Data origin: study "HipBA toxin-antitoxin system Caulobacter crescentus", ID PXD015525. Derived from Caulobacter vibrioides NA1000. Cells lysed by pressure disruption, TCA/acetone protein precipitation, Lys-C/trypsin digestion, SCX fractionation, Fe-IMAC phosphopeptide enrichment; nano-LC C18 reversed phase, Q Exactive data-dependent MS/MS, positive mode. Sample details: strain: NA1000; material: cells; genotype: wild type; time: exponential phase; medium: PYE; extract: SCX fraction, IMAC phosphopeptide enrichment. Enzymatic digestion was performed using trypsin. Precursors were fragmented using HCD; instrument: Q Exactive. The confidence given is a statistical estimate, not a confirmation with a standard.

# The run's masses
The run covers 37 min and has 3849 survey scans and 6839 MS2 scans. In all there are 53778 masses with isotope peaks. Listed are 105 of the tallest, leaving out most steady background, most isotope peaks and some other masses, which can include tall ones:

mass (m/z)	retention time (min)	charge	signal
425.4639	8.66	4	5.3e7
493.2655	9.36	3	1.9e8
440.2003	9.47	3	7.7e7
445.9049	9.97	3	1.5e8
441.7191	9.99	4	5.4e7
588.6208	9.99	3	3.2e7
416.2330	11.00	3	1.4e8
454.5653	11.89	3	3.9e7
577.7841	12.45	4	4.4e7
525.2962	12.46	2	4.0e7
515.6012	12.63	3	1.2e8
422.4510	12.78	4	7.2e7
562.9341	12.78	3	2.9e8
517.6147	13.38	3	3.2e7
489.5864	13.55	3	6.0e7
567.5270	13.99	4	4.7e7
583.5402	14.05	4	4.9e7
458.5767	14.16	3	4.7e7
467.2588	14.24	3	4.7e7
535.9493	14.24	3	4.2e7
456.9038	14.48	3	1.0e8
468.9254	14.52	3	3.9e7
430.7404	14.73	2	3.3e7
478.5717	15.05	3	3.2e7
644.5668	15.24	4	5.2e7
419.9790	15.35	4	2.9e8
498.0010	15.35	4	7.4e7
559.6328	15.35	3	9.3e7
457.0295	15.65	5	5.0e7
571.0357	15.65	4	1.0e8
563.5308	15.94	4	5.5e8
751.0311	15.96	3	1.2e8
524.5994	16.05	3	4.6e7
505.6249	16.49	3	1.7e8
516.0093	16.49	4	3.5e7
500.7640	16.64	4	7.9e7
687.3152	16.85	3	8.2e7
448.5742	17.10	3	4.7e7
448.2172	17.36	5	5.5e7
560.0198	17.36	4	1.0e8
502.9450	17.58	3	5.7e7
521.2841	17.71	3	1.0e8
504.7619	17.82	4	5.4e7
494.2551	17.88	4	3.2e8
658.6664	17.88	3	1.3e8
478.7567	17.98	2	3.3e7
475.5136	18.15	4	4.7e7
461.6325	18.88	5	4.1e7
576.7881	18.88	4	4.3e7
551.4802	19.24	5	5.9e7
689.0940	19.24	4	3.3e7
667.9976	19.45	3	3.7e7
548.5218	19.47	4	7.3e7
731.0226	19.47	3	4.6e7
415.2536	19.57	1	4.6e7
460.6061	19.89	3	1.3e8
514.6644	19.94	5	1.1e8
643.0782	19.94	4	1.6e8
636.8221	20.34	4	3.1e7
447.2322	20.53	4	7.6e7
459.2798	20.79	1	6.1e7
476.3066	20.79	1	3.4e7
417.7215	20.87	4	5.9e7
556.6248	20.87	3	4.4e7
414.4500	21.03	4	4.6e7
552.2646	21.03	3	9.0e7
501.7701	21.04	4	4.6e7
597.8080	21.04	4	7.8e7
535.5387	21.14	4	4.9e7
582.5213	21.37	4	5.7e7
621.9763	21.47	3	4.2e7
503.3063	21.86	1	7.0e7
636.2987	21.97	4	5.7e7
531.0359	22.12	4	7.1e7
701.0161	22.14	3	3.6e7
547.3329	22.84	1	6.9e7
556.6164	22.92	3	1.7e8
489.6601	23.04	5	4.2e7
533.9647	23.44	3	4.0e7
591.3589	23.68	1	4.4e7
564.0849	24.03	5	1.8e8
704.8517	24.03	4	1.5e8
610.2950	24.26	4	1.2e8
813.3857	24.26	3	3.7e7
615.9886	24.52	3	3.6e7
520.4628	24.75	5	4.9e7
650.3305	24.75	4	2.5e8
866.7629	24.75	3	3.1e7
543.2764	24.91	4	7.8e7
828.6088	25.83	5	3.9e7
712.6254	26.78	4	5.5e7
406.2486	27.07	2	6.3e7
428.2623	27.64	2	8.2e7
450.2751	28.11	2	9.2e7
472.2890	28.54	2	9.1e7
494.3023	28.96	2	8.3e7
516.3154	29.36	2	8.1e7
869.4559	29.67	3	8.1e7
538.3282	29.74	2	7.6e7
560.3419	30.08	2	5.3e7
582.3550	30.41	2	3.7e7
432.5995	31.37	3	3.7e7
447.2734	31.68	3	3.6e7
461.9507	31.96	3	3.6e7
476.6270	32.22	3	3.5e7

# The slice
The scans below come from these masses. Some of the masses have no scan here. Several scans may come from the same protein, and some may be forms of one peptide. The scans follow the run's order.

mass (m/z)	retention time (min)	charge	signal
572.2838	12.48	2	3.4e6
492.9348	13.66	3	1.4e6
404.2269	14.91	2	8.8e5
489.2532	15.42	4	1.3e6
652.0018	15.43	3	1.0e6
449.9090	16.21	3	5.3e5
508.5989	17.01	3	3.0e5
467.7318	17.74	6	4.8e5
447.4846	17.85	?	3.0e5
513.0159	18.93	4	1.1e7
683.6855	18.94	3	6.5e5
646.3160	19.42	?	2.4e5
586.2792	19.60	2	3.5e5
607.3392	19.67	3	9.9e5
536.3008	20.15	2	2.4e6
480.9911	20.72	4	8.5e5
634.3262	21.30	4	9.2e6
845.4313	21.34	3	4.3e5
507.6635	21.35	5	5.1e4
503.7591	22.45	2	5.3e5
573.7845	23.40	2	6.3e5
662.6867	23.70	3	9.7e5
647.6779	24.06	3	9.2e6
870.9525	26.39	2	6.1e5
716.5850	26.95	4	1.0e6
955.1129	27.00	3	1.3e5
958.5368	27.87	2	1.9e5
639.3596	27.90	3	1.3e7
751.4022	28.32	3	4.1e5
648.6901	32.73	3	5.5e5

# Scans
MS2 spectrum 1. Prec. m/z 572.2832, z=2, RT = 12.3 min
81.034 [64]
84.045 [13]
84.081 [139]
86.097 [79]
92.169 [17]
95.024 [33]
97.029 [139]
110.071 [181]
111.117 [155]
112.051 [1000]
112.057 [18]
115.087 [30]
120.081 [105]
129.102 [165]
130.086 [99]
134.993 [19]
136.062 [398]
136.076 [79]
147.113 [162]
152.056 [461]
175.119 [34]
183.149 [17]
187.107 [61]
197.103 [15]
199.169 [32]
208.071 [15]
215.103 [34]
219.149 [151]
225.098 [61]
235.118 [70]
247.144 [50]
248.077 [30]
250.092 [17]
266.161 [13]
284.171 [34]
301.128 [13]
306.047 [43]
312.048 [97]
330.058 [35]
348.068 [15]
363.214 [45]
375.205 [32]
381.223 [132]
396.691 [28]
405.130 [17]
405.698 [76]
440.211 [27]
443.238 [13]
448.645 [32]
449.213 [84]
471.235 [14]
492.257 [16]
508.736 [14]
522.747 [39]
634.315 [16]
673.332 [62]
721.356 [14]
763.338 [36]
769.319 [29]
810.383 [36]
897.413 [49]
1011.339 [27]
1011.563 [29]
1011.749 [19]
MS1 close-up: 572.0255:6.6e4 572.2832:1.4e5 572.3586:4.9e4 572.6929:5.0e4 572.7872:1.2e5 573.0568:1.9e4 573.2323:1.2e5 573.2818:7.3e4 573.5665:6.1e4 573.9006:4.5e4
Fragment assignments: 147.113 y1, 284.171 y2, 381.223 y3, 673.332 y5, 810.383 y6, 405.698 y6^2, 897.413 y7, 449.213 y7^2, 522.747 y8^2, 247.144 b2, 471.235 b4, 763.338 b6, 129.102 y1-18, 130.086 y1-17, 266.161 y2-18, 363.214 y3-18, 492.257 y4-18, 396.691 y6-18^2, 440.211 y7-18^2, 219.149 a2, 443.238 a4, 84.045 imm(E-18), 84.081 imm(K-17), 110.071 imm(H), 120.081 imm(F), 136.076 imm(Y)
Leading candidate: VFSHYEPHK
Chance of being right: 99%
Also possible: none
From: Large ribosomal subunit assembly factor BipA (bipA, A0A0H3C6J8)

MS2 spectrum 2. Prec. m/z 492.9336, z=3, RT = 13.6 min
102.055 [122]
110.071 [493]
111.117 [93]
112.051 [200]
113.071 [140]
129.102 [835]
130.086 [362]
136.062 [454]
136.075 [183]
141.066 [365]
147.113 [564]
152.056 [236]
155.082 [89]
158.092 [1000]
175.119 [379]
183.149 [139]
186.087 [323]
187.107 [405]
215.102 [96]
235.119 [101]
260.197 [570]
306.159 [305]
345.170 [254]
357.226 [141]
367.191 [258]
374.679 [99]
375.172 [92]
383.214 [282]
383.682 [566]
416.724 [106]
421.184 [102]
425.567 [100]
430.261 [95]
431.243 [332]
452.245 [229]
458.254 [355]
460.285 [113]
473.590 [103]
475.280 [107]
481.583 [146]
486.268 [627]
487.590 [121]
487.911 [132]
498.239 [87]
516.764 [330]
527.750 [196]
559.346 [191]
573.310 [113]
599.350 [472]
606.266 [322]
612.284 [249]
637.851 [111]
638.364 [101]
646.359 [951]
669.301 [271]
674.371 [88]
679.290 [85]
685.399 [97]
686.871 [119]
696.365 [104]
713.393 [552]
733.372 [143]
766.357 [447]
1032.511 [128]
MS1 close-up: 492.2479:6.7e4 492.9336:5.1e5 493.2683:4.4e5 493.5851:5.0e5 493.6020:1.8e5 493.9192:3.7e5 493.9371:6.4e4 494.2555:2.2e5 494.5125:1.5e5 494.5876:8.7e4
Fragment assignments: 147.113 y1, 260.197 y2, 559.346 y5, 674.371 y6, 646.359 y11^2, 431.243 y11^3, 186.087 b2, 129.102 y1-18, 130.086 y1-17, 637.851 y11-17^2, 158.092 a2, 733.372 PIRNHD internal, 102.055 imm(E), 110.071 imm(H)
Leading candidate: NAPIRNHDVAELK
Chance of being right: 99%
Also possible: none
From: Acetyl ornithine aminotransferase (CCNA_03233, A0A0H3CBV1)
Probable second peptide in the scan: RSLELNPGNDHAR, 3+, precursor 493.59. Ions: 175.119 y1, 357.226 b3, 383.214 y3, 486.268 b4, 498.239 y4, 599.350 b5, 612.284 y5, 669.301 y6, 713.393 b6, 766.357 y7

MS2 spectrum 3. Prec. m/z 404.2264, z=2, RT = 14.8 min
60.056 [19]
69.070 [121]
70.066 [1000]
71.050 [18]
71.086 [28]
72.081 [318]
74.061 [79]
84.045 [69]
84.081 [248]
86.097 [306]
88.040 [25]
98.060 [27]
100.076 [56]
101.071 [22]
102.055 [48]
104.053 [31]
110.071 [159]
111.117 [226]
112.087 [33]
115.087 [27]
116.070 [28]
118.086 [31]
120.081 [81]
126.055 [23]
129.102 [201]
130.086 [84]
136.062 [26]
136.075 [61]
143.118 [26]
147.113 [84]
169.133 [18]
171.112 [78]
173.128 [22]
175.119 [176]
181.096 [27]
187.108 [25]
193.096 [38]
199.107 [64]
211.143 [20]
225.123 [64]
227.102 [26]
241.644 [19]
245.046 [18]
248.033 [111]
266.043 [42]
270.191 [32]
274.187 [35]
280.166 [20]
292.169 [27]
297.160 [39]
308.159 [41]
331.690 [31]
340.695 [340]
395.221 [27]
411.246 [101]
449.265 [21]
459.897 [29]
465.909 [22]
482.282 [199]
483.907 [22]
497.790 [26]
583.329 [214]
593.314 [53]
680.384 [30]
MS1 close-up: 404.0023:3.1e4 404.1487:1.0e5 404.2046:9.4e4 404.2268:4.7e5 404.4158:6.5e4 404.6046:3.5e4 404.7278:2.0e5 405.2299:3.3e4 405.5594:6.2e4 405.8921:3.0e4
Fragment assignments: 175.119 y1, 274.187 y2, 411.246 y3, 482.282 y4, 241.644 y4^2, 583.329 y5, 292.169 y5^2, 680.384 y6, 340.695 y6^2, 225.123 b2, 331.690 y6-18^2, 308.159 b3-18, 100.076 a1, 395.221 precursor-18^2, 171.112 PT-28 internal, 181.096 PT-18 internal, 199.107 PT internal, 70.066 imm(P), 72.081 imm(V), 74.061 imm(T), 110.071 imm(H), 112.087 imm(R-17)
Leading candidate: [Formyl]-VPTAHVR
Chance of being right: 85%
Also possible: none
From: Trigger factor (tig, B8GX17)

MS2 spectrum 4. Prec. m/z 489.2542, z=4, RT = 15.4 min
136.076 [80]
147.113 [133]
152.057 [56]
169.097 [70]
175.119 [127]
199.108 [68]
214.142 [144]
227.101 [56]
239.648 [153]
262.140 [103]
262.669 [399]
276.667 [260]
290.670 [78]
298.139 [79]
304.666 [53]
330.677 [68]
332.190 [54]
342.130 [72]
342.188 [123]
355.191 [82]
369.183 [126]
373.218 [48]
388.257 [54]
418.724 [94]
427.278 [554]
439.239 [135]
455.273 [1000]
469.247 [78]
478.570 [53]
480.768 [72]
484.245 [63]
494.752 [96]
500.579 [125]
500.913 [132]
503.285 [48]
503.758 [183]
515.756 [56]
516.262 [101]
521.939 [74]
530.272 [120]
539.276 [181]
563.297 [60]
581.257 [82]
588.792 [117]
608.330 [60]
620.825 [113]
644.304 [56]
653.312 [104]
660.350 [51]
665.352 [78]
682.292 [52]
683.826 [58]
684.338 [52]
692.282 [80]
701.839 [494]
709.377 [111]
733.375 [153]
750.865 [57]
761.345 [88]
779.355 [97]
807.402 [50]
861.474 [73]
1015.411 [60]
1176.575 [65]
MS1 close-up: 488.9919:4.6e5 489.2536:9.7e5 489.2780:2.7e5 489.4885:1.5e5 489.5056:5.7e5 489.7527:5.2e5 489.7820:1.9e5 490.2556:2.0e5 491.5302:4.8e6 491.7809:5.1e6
Fragment assignments: 147.113 y1, 388.257 y3, 503.285 y4, 733.375 y6, 861.474 y7, 1176.575 y10, 588.792 y10^2, 653.312 y11^2, 701.839 y12^2, 500.579 y13^3, 342.188 b4, 455.273 b5, 276.667 b6^2, 644.304 y11-18^2, 427.278 a5, 342.130 PED internal, 500.913 y13^3 M+1
Leading candidate: ARGGLPPEDAEKTEDQLK
Chance of being right: 99%
Also possible: none
From: Trigger factor (tig, B8GX17)

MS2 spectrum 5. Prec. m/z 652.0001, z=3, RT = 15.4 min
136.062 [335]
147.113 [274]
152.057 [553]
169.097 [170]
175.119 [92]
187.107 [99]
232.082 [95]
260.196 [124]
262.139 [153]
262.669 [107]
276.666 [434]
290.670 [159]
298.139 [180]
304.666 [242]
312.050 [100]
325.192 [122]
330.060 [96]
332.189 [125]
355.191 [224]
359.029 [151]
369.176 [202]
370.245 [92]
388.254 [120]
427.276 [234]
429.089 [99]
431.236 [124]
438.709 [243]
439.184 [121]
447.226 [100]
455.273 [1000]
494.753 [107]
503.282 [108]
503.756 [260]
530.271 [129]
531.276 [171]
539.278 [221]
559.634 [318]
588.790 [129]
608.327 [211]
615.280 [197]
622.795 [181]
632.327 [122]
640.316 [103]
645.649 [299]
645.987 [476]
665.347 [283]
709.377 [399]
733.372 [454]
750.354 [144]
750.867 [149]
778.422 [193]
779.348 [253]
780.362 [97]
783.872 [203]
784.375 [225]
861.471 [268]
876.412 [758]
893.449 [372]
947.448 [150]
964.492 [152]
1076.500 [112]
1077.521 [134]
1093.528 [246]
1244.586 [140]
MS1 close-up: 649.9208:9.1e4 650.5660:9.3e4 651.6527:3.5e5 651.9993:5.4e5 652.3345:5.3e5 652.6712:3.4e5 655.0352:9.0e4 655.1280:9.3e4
Same neutral mass as scan 4, at another charge and at about the same time. Shared peaks include scan 4's b5, b6^2, y1, y3, y4, y6, y7 and y10^2.
Fragment assignments: 147.113 y1, 260.196 y2, 388.254 y3, 503.282 y4, 632.327 y5, 733.372 y6, 861.471 y7, 431.236 y7^2, 531.276 y9^2, 588.790 y10^2, 455.273 b5, 276.666 b6^2, 325.192 b7^2, 778.422 b8, 893.449 b9, 447.226 b9^2, 964.492 b10, 1093.528 b11, 783.872 b15^2, 370.245 y3-18, 876.412 b9-17, 438.709 b9-17^2, 947.448 b10-17, 1076.500 b11-17, 427.276 a5, 439.184 PPED internal, 784.375 b15^2 M+1
Leading candidate: ARGGLPPEDAEKTEDQLK
Chance of being right: 99%
Also possible: none
From: Trigger factor (tig, B8GX17)

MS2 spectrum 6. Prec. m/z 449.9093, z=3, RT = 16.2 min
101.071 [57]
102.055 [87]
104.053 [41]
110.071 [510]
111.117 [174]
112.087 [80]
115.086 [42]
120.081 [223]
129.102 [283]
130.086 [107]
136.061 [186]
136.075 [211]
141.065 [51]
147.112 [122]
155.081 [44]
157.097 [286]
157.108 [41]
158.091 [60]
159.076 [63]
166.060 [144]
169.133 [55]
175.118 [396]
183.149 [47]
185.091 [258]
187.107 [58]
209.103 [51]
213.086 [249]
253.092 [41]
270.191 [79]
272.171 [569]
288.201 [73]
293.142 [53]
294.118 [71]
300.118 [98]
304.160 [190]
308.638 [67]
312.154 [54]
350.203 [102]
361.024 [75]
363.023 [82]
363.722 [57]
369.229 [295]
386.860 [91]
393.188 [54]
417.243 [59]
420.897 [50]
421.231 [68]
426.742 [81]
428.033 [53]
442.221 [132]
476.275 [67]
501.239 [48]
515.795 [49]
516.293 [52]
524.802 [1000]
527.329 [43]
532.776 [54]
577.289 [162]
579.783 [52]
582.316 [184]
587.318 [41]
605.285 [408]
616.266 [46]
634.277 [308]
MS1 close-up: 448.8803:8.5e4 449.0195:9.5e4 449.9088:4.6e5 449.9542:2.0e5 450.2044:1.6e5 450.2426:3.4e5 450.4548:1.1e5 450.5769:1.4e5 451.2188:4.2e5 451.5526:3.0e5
Fragment assignments: 175.118 y1, 369.229 y6^2, 426.742 y7^2, 476.275 y8^2, 524.802 y9^2, 350.203 y9^3, 582.316 y10^2, 420.897 y11^3, 185.091 b2, 300.118 b3, 157.108 y1-18, 158.091 y1-17, 515.795 y9-18^2, 516.293 y9-17^2, 157.097 a2, 312.154 DPV internal, 110.071 imm(H), 112.087 imm(R-17), 421.231 y11^3 M+1
Leading candidate: SPDPVDIHVGRR
Chance of being right: 99%
Also possible: none
From: HipB-family transcriptional regulator (CCNA_02755, A0A0H3CBD7)

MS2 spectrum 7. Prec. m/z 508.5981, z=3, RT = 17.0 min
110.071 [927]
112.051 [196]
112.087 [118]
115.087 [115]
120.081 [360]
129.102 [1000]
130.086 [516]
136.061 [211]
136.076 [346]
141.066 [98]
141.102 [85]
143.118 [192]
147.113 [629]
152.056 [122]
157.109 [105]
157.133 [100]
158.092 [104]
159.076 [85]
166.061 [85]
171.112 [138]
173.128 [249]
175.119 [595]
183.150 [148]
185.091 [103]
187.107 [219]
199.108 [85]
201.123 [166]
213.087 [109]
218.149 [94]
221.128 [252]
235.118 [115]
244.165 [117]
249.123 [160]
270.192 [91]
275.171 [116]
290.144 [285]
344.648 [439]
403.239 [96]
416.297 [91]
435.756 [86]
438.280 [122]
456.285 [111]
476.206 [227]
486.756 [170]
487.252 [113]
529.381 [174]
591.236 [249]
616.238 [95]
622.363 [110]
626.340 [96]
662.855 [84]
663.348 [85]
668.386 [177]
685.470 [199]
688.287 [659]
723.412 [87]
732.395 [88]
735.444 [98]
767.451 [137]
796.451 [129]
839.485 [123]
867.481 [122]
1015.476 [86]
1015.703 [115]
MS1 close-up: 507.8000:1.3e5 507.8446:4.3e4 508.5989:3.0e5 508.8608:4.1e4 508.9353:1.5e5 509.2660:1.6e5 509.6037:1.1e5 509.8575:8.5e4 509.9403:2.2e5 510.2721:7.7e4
Fragment assignments: 175.119 y1, 290.144 y2, 476.206 y4, 591.236 y5, 688.287 y6, 344.648 y6^2, 622.363 b6, 735.444 b7, 157.109 y1-18, 158.092 y1-17, 110.071 imm(H), 112.087 imm(R-17)
Leading candidate: KHGLSVLTPDADDR
Chance of being right: 99%
Also possible: none
From: Aspartate racemase (CCNA_03387, A0A0H3CBG5)

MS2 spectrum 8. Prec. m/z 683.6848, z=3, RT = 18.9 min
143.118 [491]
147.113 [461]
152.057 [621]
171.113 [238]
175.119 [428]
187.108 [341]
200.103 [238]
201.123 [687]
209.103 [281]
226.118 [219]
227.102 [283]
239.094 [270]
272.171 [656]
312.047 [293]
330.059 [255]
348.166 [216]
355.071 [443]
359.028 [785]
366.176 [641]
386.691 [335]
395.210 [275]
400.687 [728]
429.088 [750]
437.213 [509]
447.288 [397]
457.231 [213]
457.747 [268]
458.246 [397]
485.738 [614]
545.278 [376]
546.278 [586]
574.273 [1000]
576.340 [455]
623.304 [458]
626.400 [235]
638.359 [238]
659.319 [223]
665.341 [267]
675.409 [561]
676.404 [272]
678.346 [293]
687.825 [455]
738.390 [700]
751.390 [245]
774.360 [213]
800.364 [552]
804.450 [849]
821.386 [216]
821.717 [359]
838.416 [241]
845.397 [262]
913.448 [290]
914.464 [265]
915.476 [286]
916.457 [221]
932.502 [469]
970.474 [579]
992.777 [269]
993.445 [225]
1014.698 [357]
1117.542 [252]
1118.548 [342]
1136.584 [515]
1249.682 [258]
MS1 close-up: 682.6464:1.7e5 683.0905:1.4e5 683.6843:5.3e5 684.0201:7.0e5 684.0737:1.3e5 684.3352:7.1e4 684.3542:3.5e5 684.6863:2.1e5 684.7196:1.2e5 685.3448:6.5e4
Fragment assignments: 147.113 y1, 447.288 y4, 576.340 y5, 675.409 y6, 804.450 y7, 932.502 y8, 1136.584 y10, 1249.682 y11, 738.390 y13^2, 366.176 b3, 437.213 b4, 574.273 b5, 800.364 b7, 400.687 b7^2, 913.448 b8, 457.231 b8^2, 970.474 b9, 485.738 b9^2, 1117.542 b10, 623.304 b11^2, 687.825 b12^2, 915.476 y8-17, 457.747 y8-18^2, 458.246 y8-17^2, 348.166 b3-18, 201.123 a2, 546.278 a5, 143.118 LG-28 internal, 171.113 LG internal, 209.103 HA internal, 227.102 PE internal, 1118.548 b10 M+1
Leading candidate: DIHAHPELGFQEVETAKK
Chance of being right: 99%
Also possible: none
From: N-acyl-L-amino acid amidohydrolase (CCNA_02900, A0A0H3CBR1)

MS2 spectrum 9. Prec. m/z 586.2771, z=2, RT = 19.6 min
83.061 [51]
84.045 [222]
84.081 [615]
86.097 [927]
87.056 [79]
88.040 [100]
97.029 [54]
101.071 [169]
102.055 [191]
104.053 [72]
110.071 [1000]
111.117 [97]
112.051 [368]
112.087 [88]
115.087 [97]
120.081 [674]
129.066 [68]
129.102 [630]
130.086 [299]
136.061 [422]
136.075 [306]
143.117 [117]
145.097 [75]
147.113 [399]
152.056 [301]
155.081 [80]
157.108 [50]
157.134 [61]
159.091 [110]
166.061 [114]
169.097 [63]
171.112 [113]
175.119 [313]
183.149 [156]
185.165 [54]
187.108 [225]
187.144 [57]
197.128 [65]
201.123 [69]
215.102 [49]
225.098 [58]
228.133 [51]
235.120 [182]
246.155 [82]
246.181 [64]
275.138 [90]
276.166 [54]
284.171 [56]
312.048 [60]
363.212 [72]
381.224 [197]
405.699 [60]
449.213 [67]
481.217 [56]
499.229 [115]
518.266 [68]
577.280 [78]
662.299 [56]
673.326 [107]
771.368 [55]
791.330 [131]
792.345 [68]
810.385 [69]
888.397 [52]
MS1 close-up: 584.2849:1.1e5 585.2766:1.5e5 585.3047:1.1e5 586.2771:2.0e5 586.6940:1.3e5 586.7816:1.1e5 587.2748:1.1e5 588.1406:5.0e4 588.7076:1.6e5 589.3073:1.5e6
Relative to scan 1, the neutral mass is about 27.99 Da heavier. The peaks in common include scan 1's y1, y2, y3, y5, y6, y6^2 and y7^2. Shifted by that mass: scan 1's b2 to 275.138, b4 to 499.229, b6 to 791.330.
Fragment assignments: 147.113 y1, 284.171 y2, 381.224 y3, 673.326 y5, 810.385 y6, 405.699 y6^2, 449.213 y7^2, 275.138 b2, 499.229 b4, 662.299 b5, 791.330 b6, 888.397 b7, 129.102 y1-18, 130.086 y1-17, 363.212 y3-18, 481.217 b4-18, 577.280 precursor-18^2, 84.045 imm(E-18), 84.081 imm(K-17), 102.055 imm(E), 110.071 imm(H), 120.081 imm(F), 136.075 imm(Y)
Leading candidate: [Formyl]-VFSHYEPHK
Chance of being right: 85%
Also possible: none
From: Large ribosomal subunit assembly factor BipA (bipA, A0A0H3C6J8)

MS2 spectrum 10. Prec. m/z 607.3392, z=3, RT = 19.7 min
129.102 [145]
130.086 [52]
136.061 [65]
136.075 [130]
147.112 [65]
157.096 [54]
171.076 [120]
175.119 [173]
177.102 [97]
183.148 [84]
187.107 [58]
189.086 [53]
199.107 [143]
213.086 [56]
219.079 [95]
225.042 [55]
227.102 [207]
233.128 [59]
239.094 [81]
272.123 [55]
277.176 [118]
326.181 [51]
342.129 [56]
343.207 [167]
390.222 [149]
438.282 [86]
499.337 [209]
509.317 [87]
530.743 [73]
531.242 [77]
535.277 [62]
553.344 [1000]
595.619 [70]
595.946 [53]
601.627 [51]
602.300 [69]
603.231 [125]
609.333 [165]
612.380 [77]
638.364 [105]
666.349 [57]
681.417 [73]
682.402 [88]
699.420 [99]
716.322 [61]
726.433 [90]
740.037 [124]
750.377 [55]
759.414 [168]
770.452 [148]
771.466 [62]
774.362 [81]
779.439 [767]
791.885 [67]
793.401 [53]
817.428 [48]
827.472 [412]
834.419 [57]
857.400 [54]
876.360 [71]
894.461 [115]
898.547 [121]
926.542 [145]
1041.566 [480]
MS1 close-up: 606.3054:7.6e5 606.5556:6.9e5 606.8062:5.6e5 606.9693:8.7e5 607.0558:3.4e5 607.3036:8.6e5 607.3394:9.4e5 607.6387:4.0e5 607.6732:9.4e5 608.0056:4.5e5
Fragment assignments: 175.119 y1, 343.207 y3, 553.344 y5, 277.176 y5^2, 779.439 y7, 390.222 y7^2, 894.461 y8, 612.380 b6, 699.420 b7, 770.452 b8, 827.472 b9, 926.542 b10, 1041.566 b11, 326.181 y3-17, 438.282 y4-18, 898.547 a10, 129.102 GV-28 internal, 157.096 GV internal, 199.107 PE-28 internal, 213.086 DP internal, 227.102 PE internal, 272.123 GVD internal, 342.129 DPE internal
Leading candidate: IRTLGASAGVDPEPLPAR
Chance of being right: 99%
Also possible: none
From: Stomatin/prohibitin-related protein (CCNA_02619, A0A0H3CA87)

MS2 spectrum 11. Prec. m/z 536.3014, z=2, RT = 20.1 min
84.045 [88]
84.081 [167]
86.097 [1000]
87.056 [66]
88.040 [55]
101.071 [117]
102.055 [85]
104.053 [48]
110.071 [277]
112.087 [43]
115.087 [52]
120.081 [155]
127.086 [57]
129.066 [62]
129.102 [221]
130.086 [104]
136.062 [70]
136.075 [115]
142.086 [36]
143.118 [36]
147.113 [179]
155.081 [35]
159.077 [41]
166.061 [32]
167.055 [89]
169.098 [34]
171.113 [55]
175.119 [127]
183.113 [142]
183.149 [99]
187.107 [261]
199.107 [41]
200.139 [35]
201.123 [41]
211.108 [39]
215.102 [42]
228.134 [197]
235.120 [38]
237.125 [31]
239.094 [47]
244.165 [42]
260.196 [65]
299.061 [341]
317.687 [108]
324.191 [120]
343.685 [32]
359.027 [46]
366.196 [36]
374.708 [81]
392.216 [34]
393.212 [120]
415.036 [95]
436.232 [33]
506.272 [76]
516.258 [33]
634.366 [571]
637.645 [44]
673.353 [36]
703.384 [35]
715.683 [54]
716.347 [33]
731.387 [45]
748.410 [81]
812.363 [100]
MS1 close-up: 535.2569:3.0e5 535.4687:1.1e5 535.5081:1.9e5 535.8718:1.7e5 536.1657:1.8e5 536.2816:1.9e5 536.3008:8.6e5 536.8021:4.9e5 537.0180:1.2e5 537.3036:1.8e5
Fragment assignments: 147.113 y1, 634.366 y5, 317.687 y5^2, 748.410 y6, 374.708 y6^2, 211.108 b2, 324.191 b3, 129.102 y1-18, 130.086 y1-17, 731.387 y6-17, 366.196 y6-17^2, 84.045 a1, 183.113 a2, 200.139 LN-28 internal, 228.134 LN internal, 84.081 imm(K-17), 86.097 imm(L/I), 87.056 imm(N), 101.071 imm(Q), 112.087 imm(R-17), 120.081 imm(F)
Leading candidate: [Gln->pyro-Glu]-QVLNPSFRK
Chance of being right: 95%
Also possible: none
From: Large ribosomal subunit assembly factor BipA (bipA, A0A0H3C6J8)

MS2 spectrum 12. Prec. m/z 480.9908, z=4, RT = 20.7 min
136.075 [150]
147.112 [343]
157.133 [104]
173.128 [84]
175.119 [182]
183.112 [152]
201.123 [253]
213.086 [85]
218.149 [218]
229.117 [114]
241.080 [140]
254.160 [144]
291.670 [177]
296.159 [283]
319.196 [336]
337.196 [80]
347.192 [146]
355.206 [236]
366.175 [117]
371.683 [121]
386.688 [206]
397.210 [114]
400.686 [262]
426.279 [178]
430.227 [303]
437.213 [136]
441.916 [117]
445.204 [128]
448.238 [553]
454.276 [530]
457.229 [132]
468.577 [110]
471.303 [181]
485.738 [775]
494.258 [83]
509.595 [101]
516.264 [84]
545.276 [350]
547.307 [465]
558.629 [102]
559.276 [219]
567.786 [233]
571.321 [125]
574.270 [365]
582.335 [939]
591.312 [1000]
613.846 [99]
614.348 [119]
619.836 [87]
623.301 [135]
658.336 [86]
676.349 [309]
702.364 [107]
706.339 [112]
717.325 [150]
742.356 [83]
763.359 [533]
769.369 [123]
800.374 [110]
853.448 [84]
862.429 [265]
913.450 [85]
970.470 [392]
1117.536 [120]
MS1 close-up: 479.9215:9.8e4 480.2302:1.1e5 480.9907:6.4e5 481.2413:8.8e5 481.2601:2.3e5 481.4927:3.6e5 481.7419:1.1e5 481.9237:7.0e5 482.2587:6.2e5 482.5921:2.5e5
Relative to scan 8, the neutral mass is about 128.10 Da lighter. Shared peaks include scan 8's b7^2, b8, b8^2, b9, b9^2, b10, b11^2 and y1. Shifted by that mass: that scan's y4 to 319.196 (y3 here), y5 to 448.238 (y4 here), y6 to 547.307 (y5 here), y7 to 676.349 (y6 here).
Fragment assignments: 147.112 y1, 218.149 y2, 319.196 y3, 448.238 y4, 547.307 y5, 676.349 y6, 229.117 b2, 366.175 b3, 437.213 b4, 574.270 b5, 400.686 b7^2, 913.450 b8, 457.229 b8^2, 970.470 b9, 485.738 b9^2, 1117.536 b10, 559.276 b10^2, 623.301 b11^2, 430.227 y4-18, 658.336 y6-18, 201.123 a2, 397.210 PELG internal
Leading candidate: DIHAHPELGFQEVETAK
Chance of being right: 99%
Also possible: none
From: N-acyl-L-amino acid amidohydrolase (CCNA_02900, A0A0H3CBR1)
Probable second peptide in the scan: RPTVQVGDPFAEK, 3+, precursor 481.93. Ions: 254.160 b2, 347.192 y3, 355.206 b3, 454.276 b4, 494.258 y4, 582.335 b5, 591.312 y5, 706.339 y6, 763.359 y7, 853.448 b8, 862.429 y8

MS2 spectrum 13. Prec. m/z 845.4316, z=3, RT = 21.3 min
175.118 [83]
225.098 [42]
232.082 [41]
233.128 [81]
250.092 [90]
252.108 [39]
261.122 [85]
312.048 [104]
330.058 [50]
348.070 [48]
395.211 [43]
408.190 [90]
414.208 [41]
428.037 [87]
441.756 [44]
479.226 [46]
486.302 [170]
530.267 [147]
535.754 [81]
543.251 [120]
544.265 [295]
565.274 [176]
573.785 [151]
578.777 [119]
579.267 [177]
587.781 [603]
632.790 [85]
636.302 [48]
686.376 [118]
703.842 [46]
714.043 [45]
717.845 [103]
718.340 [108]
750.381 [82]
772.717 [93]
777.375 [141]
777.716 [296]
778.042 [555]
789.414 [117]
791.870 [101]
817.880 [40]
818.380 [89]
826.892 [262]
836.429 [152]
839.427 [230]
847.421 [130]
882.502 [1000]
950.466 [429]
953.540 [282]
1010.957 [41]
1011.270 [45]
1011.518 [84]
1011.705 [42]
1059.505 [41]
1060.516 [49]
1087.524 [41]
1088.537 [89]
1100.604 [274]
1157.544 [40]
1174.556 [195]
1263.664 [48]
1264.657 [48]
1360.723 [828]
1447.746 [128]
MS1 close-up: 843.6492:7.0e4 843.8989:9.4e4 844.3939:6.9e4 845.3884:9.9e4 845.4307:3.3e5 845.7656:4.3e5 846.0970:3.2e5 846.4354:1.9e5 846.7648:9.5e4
Fragment assignments: 175.118 y1, 486.302 y4, 686.376 y6, 882.502 y8, 441.756 y8^2, 953.540 y9, 1100.604 y10, 1263.664 y11, 1360.723 y12, 1447.746 y13, 414.208 b4, 543.251 b5, 836.429 b8, 950.466 b9, 1087.524 b10, 544.265 b10^2, 1174.556 b11, 587.781 b11^2, 636.302 b12^2, 717.845 b13^2, 826.892 b15^2, 535.754 b10-17^2, 1157.544 b11-17, 578.777 b11-18^2, 579.267 b11-17^2, 817.880 b15-18^2, 818.380 b15-17^2, 839.427 precursor-18^3, 225.098 HS internal, 233.128 PY-28 internal, 252.108 NH internal, 261.122 PY internal, 408.190 PYF internal, 479.226 PYFA internal, 718.340 b13^2 M+1, 1264.657 y11 M+1
Leading candidate: AEGREPPVNHSPYFAPVAEPTIR
Chance of being right: 99%
Also possible: none
From: N-acyl-L-amino acid amidohydrolase (CCNA_02900, A0A0H3CBR1)

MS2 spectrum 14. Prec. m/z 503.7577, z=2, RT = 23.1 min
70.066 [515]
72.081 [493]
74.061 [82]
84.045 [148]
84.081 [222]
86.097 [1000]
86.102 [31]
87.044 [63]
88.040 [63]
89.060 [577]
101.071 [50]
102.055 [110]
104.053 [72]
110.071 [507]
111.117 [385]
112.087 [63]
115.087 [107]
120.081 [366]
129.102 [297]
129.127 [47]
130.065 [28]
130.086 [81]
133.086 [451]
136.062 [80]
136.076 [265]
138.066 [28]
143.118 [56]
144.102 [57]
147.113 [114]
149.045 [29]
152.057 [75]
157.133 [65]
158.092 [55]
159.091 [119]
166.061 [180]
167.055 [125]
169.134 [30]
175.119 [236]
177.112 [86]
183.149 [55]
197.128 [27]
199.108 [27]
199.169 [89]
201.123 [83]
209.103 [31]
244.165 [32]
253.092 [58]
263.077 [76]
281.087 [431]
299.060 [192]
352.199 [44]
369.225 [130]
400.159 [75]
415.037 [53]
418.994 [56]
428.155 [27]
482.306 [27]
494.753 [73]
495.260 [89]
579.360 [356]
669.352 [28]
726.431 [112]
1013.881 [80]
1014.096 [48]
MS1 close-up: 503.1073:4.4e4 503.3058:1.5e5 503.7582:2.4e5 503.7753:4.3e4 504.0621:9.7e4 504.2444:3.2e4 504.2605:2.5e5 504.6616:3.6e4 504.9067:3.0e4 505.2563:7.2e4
Fragment assignments: 175.119 y1, 369.225 y3, 482.306 y4, 579.360 y5, 726.431 y6, 166.061 b1, 281.087 b2, 428.155 b3, 158.092 y1-17, 352.199 y3-17, 263.077 b2-18, 138.066 a1, 253.092 a2, 400.159 a3, 494.753 precursor-18^2, 70.066 imm(P), 86.097 imm(L/I), 88.040 imm(D), 110.071 imm(H), 112.087 imm(R-17), 120.081 imm(F)
Leading candidate: [Formyl]-HDFPLPPR
Chance of being right: 85%
Also possible: none
From: Trigger factor (tig, B8GX17)

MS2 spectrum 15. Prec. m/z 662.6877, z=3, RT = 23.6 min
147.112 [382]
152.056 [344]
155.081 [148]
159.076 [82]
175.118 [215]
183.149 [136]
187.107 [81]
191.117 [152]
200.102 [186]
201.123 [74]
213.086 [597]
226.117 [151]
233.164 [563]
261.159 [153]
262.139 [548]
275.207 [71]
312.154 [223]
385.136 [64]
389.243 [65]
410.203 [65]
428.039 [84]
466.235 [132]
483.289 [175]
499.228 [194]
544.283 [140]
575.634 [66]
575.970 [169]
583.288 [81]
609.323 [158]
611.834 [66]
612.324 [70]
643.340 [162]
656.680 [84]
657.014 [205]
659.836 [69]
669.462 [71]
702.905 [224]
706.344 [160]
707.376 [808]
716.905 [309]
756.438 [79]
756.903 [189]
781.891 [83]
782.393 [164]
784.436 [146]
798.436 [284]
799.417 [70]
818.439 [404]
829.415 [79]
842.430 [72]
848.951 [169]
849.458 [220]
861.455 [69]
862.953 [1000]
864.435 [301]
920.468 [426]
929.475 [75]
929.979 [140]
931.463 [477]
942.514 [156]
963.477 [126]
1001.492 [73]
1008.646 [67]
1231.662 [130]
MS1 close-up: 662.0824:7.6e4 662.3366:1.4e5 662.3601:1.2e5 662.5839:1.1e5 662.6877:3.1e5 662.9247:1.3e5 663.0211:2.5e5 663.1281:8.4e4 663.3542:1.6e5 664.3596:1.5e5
Fragment assignments: nothing assigned
Leading candidate: not identified

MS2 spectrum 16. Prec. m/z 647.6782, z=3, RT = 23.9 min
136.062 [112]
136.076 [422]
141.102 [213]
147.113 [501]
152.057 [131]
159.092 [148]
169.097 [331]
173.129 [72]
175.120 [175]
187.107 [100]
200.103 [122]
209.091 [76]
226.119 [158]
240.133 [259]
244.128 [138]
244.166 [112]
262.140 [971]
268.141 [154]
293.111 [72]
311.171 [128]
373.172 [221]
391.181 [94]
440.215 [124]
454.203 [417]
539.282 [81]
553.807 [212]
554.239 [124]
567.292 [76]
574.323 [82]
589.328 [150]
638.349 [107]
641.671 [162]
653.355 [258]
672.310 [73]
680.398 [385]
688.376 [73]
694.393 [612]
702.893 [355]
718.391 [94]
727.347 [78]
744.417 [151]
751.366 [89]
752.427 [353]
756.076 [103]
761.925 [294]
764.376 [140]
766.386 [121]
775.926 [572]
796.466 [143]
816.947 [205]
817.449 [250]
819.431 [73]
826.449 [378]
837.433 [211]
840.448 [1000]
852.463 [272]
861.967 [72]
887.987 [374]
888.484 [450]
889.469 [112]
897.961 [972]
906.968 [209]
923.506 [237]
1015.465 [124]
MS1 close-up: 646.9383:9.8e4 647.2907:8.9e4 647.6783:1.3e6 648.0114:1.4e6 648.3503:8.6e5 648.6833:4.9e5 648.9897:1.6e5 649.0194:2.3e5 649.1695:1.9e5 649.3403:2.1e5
Fragment assignments: 147.113 y1, 262.140 y2, 391.181 y3, 554.239 y4, 764.376 y6, 744.417 y13^2, 268.141 b2, 454.203 b4, 567.292 b5, 766.386 b7, 837.433 b8, 553.807 b10^2, 589.328 b11^2, 694.393 b13^2, 775.926 b14^2, 840.448 b15^2, 897.961 b16^2, 244.128 y2-18, 373.172 y3-18, 641.671 precursor-18^3, 141.102 AP-28 internal, 169.097 AP internal, 200.103 QA internal, 293.111 YE internal, 136.076 imm(Y)
Leading candidate: [Gln->pyro-Glu]-QRADLQAALRAPIYEDK
Chance of being right: 99%
Also possible: none
From: Trigger factor (tig, B8GX17)

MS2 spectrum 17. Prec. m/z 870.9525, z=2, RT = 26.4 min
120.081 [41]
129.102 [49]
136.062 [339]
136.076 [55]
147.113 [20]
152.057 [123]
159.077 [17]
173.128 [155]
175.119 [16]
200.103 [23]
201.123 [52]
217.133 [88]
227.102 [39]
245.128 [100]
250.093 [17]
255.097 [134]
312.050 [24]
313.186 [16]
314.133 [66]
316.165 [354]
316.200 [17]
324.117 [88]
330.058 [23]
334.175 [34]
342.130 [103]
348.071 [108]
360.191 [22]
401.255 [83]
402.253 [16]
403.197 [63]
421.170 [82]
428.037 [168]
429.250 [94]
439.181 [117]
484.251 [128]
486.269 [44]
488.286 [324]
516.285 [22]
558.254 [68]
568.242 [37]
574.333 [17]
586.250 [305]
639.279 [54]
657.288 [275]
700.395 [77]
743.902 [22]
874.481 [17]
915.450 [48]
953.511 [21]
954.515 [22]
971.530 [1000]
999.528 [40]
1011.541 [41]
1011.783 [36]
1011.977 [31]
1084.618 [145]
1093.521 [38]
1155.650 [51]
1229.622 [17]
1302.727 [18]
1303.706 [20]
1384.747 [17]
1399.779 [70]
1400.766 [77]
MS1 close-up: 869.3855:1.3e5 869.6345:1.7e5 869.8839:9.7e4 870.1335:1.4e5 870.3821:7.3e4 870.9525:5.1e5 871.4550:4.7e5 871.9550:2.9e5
Fragment assignments: 147.113 y1, 488.286 y4, 874.481 y8, 971.530 y9, 486.269 y9^2, 1084.618 y10, 1155.650 y11, 1302.727 y12, 1399.779 y13, 700.395 y13^2, 743.902 y14^2, 255.097 b2, 342.130 b3, 439.181 b4, 586.250 b5, 657.288 b6, 129.102 y1-18, 953.511 y9-18, 954.515 y9-17, 324.117 b3-18, 421.170 b4-18, 568.242 b5-18, 639.279 b6-18, 227.102 a2, 314.133 a3, 558.254 a5, 217.133 PF-28 internal, 245.128 PF internal, 316.165 PFA internal, 403.197 SPFA internal, 429.250 PFAI internal, 484.251 PSGNK internal, 120.081 imm(F)
Leading candidate: [Formyl]-PESPFAIPSGNKPPFK
Chance of being right: 85%
Also possible: none
From: Stomatin/prohibitin-related protein (CCNA_02619, A0A0H3CA87)

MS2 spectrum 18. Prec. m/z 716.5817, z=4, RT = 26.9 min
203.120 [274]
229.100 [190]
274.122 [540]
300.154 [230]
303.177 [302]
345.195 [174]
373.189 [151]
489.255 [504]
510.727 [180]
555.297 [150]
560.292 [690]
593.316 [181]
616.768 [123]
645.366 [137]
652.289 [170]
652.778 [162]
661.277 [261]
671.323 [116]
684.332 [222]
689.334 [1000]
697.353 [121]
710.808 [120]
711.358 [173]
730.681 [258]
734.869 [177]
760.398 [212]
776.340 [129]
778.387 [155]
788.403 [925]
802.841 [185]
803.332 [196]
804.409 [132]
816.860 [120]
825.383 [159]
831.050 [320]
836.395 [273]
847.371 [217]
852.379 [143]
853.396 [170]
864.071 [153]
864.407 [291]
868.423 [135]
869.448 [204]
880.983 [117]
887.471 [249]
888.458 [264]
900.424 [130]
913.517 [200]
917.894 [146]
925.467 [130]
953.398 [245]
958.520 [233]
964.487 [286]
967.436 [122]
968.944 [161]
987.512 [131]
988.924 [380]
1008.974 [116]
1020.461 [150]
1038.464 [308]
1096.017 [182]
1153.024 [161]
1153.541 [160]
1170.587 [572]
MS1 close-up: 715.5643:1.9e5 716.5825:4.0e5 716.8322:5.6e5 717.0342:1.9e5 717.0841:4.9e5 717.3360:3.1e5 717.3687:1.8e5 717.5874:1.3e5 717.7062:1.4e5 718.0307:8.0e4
Fragment assignments: 303.177 y3, 489.255 y4, 560.292 y5, 689.334 y6, 788.403 y7, 887.471 y8, 1170.587 y11, 836.395 y15^2, 900.424 y17^2, 968.944 y18^2, 730.681 y21^3, 1153.024 y22^2, 831.050 y23^3, 864.071 y24^3, 274.122 b3, 373.189 b4, 847.371 b16^2, 988.924 b19^2, 1038.464 b20^2, 671.323 y6-18, 345.195 a4, 300.154 VEA internal, 864.407 y24^3 M+1
Leading candidate: AAMVWDGPVHAGRDDDPDAVVEAWGAR
Chance of being right: 90%
Also possible: none
From: Lysophospholipid acyltransferase (CCNA_00306, A0A0H3C491)

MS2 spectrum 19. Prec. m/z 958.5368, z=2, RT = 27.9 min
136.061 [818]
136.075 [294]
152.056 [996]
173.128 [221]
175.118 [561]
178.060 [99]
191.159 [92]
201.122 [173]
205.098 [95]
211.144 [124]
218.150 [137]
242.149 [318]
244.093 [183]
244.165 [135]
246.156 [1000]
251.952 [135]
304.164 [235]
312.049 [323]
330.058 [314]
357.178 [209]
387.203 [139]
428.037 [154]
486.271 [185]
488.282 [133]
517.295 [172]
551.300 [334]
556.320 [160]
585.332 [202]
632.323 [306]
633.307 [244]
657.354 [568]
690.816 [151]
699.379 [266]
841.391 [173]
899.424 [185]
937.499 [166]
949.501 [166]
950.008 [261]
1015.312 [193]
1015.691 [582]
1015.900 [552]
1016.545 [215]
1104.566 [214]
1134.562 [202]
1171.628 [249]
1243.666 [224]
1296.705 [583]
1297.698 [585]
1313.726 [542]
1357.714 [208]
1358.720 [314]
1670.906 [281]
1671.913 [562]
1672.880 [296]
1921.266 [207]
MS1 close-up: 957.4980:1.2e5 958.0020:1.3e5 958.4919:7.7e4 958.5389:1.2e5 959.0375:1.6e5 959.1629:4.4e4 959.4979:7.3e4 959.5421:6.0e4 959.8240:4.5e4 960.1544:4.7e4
Fragment assignments: 175.118 y1, 246.156 y2, 488.282 y4, 1313.726 y12, 657.354 y12^2, 304.164 b3, 1171.628 b12, 1670.906 b16, 486.271 b5-18, 585.332 b6-18, 950.008 precursor-17^2, 1671.913 b16 M+1
Leading candidate: VFGVTVPASELATRLEAR
Chance of being right: 90%
Also possible: none
From: Trigger factor (tig, B8GX17)

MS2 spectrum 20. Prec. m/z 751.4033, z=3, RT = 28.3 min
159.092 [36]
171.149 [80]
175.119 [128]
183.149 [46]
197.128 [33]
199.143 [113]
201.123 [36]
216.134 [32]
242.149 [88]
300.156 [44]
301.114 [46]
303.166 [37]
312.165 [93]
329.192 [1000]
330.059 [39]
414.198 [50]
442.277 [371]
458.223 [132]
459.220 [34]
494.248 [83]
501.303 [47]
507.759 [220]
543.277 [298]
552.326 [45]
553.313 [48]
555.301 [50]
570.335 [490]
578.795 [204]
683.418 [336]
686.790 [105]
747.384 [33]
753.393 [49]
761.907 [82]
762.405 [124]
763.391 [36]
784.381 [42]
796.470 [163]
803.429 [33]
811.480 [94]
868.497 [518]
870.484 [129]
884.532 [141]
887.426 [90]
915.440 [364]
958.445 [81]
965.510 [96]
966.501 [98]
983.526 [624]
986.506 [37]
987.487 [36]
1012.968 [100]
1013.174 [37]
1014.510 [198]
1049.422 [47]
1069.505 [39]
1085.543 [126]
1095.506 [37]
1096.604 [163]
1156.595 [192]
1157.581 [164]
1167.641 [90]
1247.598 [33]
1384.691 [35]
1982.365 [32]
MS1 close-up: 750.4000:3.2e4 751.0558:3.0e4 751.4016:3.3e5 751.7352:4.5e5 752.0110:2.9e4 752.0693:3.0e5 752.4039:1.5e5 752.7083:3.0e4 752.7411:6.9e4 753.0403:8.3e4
Fragment assignments: nothing assigned
Leading candidate: no reliable match

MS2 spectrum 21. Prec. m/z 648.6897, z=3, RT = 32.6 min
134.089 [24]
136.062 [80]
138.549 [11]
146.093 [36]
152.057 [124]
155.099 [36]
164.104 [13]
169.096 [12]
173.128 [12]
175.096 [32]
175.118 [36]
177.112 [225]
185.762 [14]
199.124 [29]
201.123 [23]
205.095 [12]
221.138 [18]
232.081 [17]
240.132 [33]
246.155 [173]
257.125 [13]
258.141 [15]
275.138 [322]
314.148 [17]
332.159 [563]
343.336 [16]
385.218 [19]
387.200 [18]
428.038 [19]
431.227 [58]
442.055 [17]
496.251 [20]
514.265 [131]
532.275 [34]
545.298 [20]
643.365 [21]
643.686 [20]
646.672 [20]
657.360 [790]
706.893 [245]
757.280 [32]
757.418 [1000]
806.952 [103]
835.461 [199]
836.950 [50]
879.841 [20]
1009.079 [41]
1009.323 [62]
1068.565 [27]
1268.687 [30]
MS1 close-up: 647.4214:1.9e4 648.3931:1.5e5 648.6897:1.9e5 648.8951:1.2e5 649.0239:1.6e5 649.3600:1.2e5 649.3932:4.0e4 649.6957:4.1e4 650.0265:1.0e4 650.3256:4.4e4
Fragment assignments: 175.118 y1, 246.155 y2, 657.360 y12^2, 706.893 y13^2, 757.418 y14^2, 806.952 y15^2, 835.461 y16^2, 275.138 b2, 332.159 b3, 431.227 b4, 532.275 b5, 257.125 b2-18, 314.148 b3-18, 514.265 b5-18, 169.096 PA internal, 173.128 VT-28 internal, 201.123 VT internal, 205.095 FG internal, 240.132 GVT-18 internal, 258.141 GVT internal
Leading candidate: [Formyl]-VFGVTVPASELATRLEAR
Chance of being right: 40%
Also possible: none
From: Trigger factor (tig, B8GX17), if the peptide is right

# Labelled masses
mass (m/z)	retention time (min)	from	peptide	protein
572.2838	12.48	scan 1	VFSHYEPHK	bipA
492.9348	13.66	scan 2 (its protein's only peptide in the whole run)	NAPIRNHDVAELK	Acetyl ornithine aminotransferase (A0A0H3CBV1) (rests on one peptide)
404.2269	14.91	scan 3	[Formyl]-VPTAHVR	tig
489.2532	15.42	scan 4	ARGGLPPEDAEKTEDQLK	tig
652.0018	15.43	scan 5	ARGGLPPEDAEKTEDQLK	tig
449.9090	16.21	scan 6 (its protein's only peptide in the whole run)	SPDPVDIHVGRR	HipB-family transcriptional regulator (A0A0H3CBD7) (rests on one peptide)
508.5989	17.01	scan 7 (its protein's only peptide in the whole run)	KHGLSVLTPDADDR	Aspartate racemase (A0A0H3CBG5) (rests on one peptide)
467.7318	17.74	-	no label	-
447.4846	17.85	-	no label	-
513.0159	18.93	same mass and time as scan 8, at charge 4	DIHAHPELGFQEVETAKK	N-acyl-L-amino acid amidohydrolase (A0A0H3CBR1)
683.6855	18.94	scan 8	DIHAHPELGFQEVETAKK	N-acyl-L-amino acid amidohydrolase (A0A0H3CBR1)
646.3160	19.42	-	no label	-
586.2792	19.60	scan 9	[Formyl]-VFSHYEPHK	bipA
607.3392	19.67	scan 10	IRTLGASAGVDPEPLPAR	Stomatin/prohibitin-related protein (A0A0H3CA87)
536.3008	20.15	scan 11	[Gln->pyro-Glu]-QVLNPSFRK	bipA
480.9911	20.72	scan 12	DIHAHPELGFQEVETAK	N-acyl-L-amino acid amidohydrolase (A0A0H3CBR1)
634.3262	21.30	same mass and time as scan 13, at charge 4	AEGREPPVNHSPYFAPVAEPTIR	N-acyl-L-amino acid amidohydrolase (A0A0H3CBR1)
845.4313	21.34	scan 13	AEGREPPVNHSPYFAPVAEPTIR	N-acyl-L-amino acid amidohydrolase (A0A0H3CBR1)
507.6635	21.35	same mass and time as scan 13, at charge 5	AEGREPPVNHSPYFAPVAEPTIR	N-acyl-L-amino acid amidohydrolase (A0A0H3CBR1)
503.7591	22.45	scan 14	[Formyl]-HDFPLPPR	tig
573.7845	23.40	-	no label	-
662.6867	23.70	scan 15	no label	-
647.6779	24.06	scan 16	[Gln->pyro-Glu]-QRADLQAALRAPIYEDK	tig
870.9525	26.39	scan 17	[Formyl]-PESPFAIPSGNKPPFK	Stomatin/prohibitin-related protein (A0A0H3CA87)
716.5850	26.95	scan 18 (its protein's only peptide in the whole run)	AAMVWDGPVHAGRDDDPDAVVEAWGAR	Lysophospholipid acyltransferase (A0A0H3C491) (rests on one peptide)
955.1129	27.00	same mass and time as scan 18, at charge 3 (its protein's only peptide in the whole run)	AAMVWDGPVHAGRDDDPDAVVEAWGAR	Lysophospholipid acyltransferase (A0A0H3C491) (rests on one peptide)
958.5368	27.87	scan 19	VFGVTVPASELATRLEAR	tig
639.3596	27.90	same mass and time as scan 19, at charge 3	VFGVTVPASELATRLEAR	tig
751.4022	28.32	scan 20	no label	-
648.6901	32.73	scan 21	[Formyl]-VFGVTVPASELATRLEAR (only a guess)	tig, if the peptide is right

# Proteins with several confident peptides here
- Scans 1, 9 and 11: 2 peptides of Large ribosomal subunit assembly factor BipA (bipA, A0A0H3C6J8). These scans cover residues 475-483 and 596-604 of its 610 residues.
- Scans 3, 4, 5, 14, 16 and 19: 5 peptides of Trigger factor (tig, B8GX17). These scans cover residues 14-31, 49-55, 304-311, 329-346 and 403-419 of its 452 residues. Scan 21 may belong here too.
- Scans 8, 12 and 13: 3 peptides of N-acyl-L-amino acid amidohydrolase (CCNA_02900, A0A0H3CBR1). These scans cover residues 49-66 and 400-422 of its 437 residues.
- Scans 10 and 17: 2 peptides of Stomatin/prohibitin-related protein (CCNA_02619, A0A0H3CA87). These scans cover residues 2-17 and 60-77 of its 301 residues.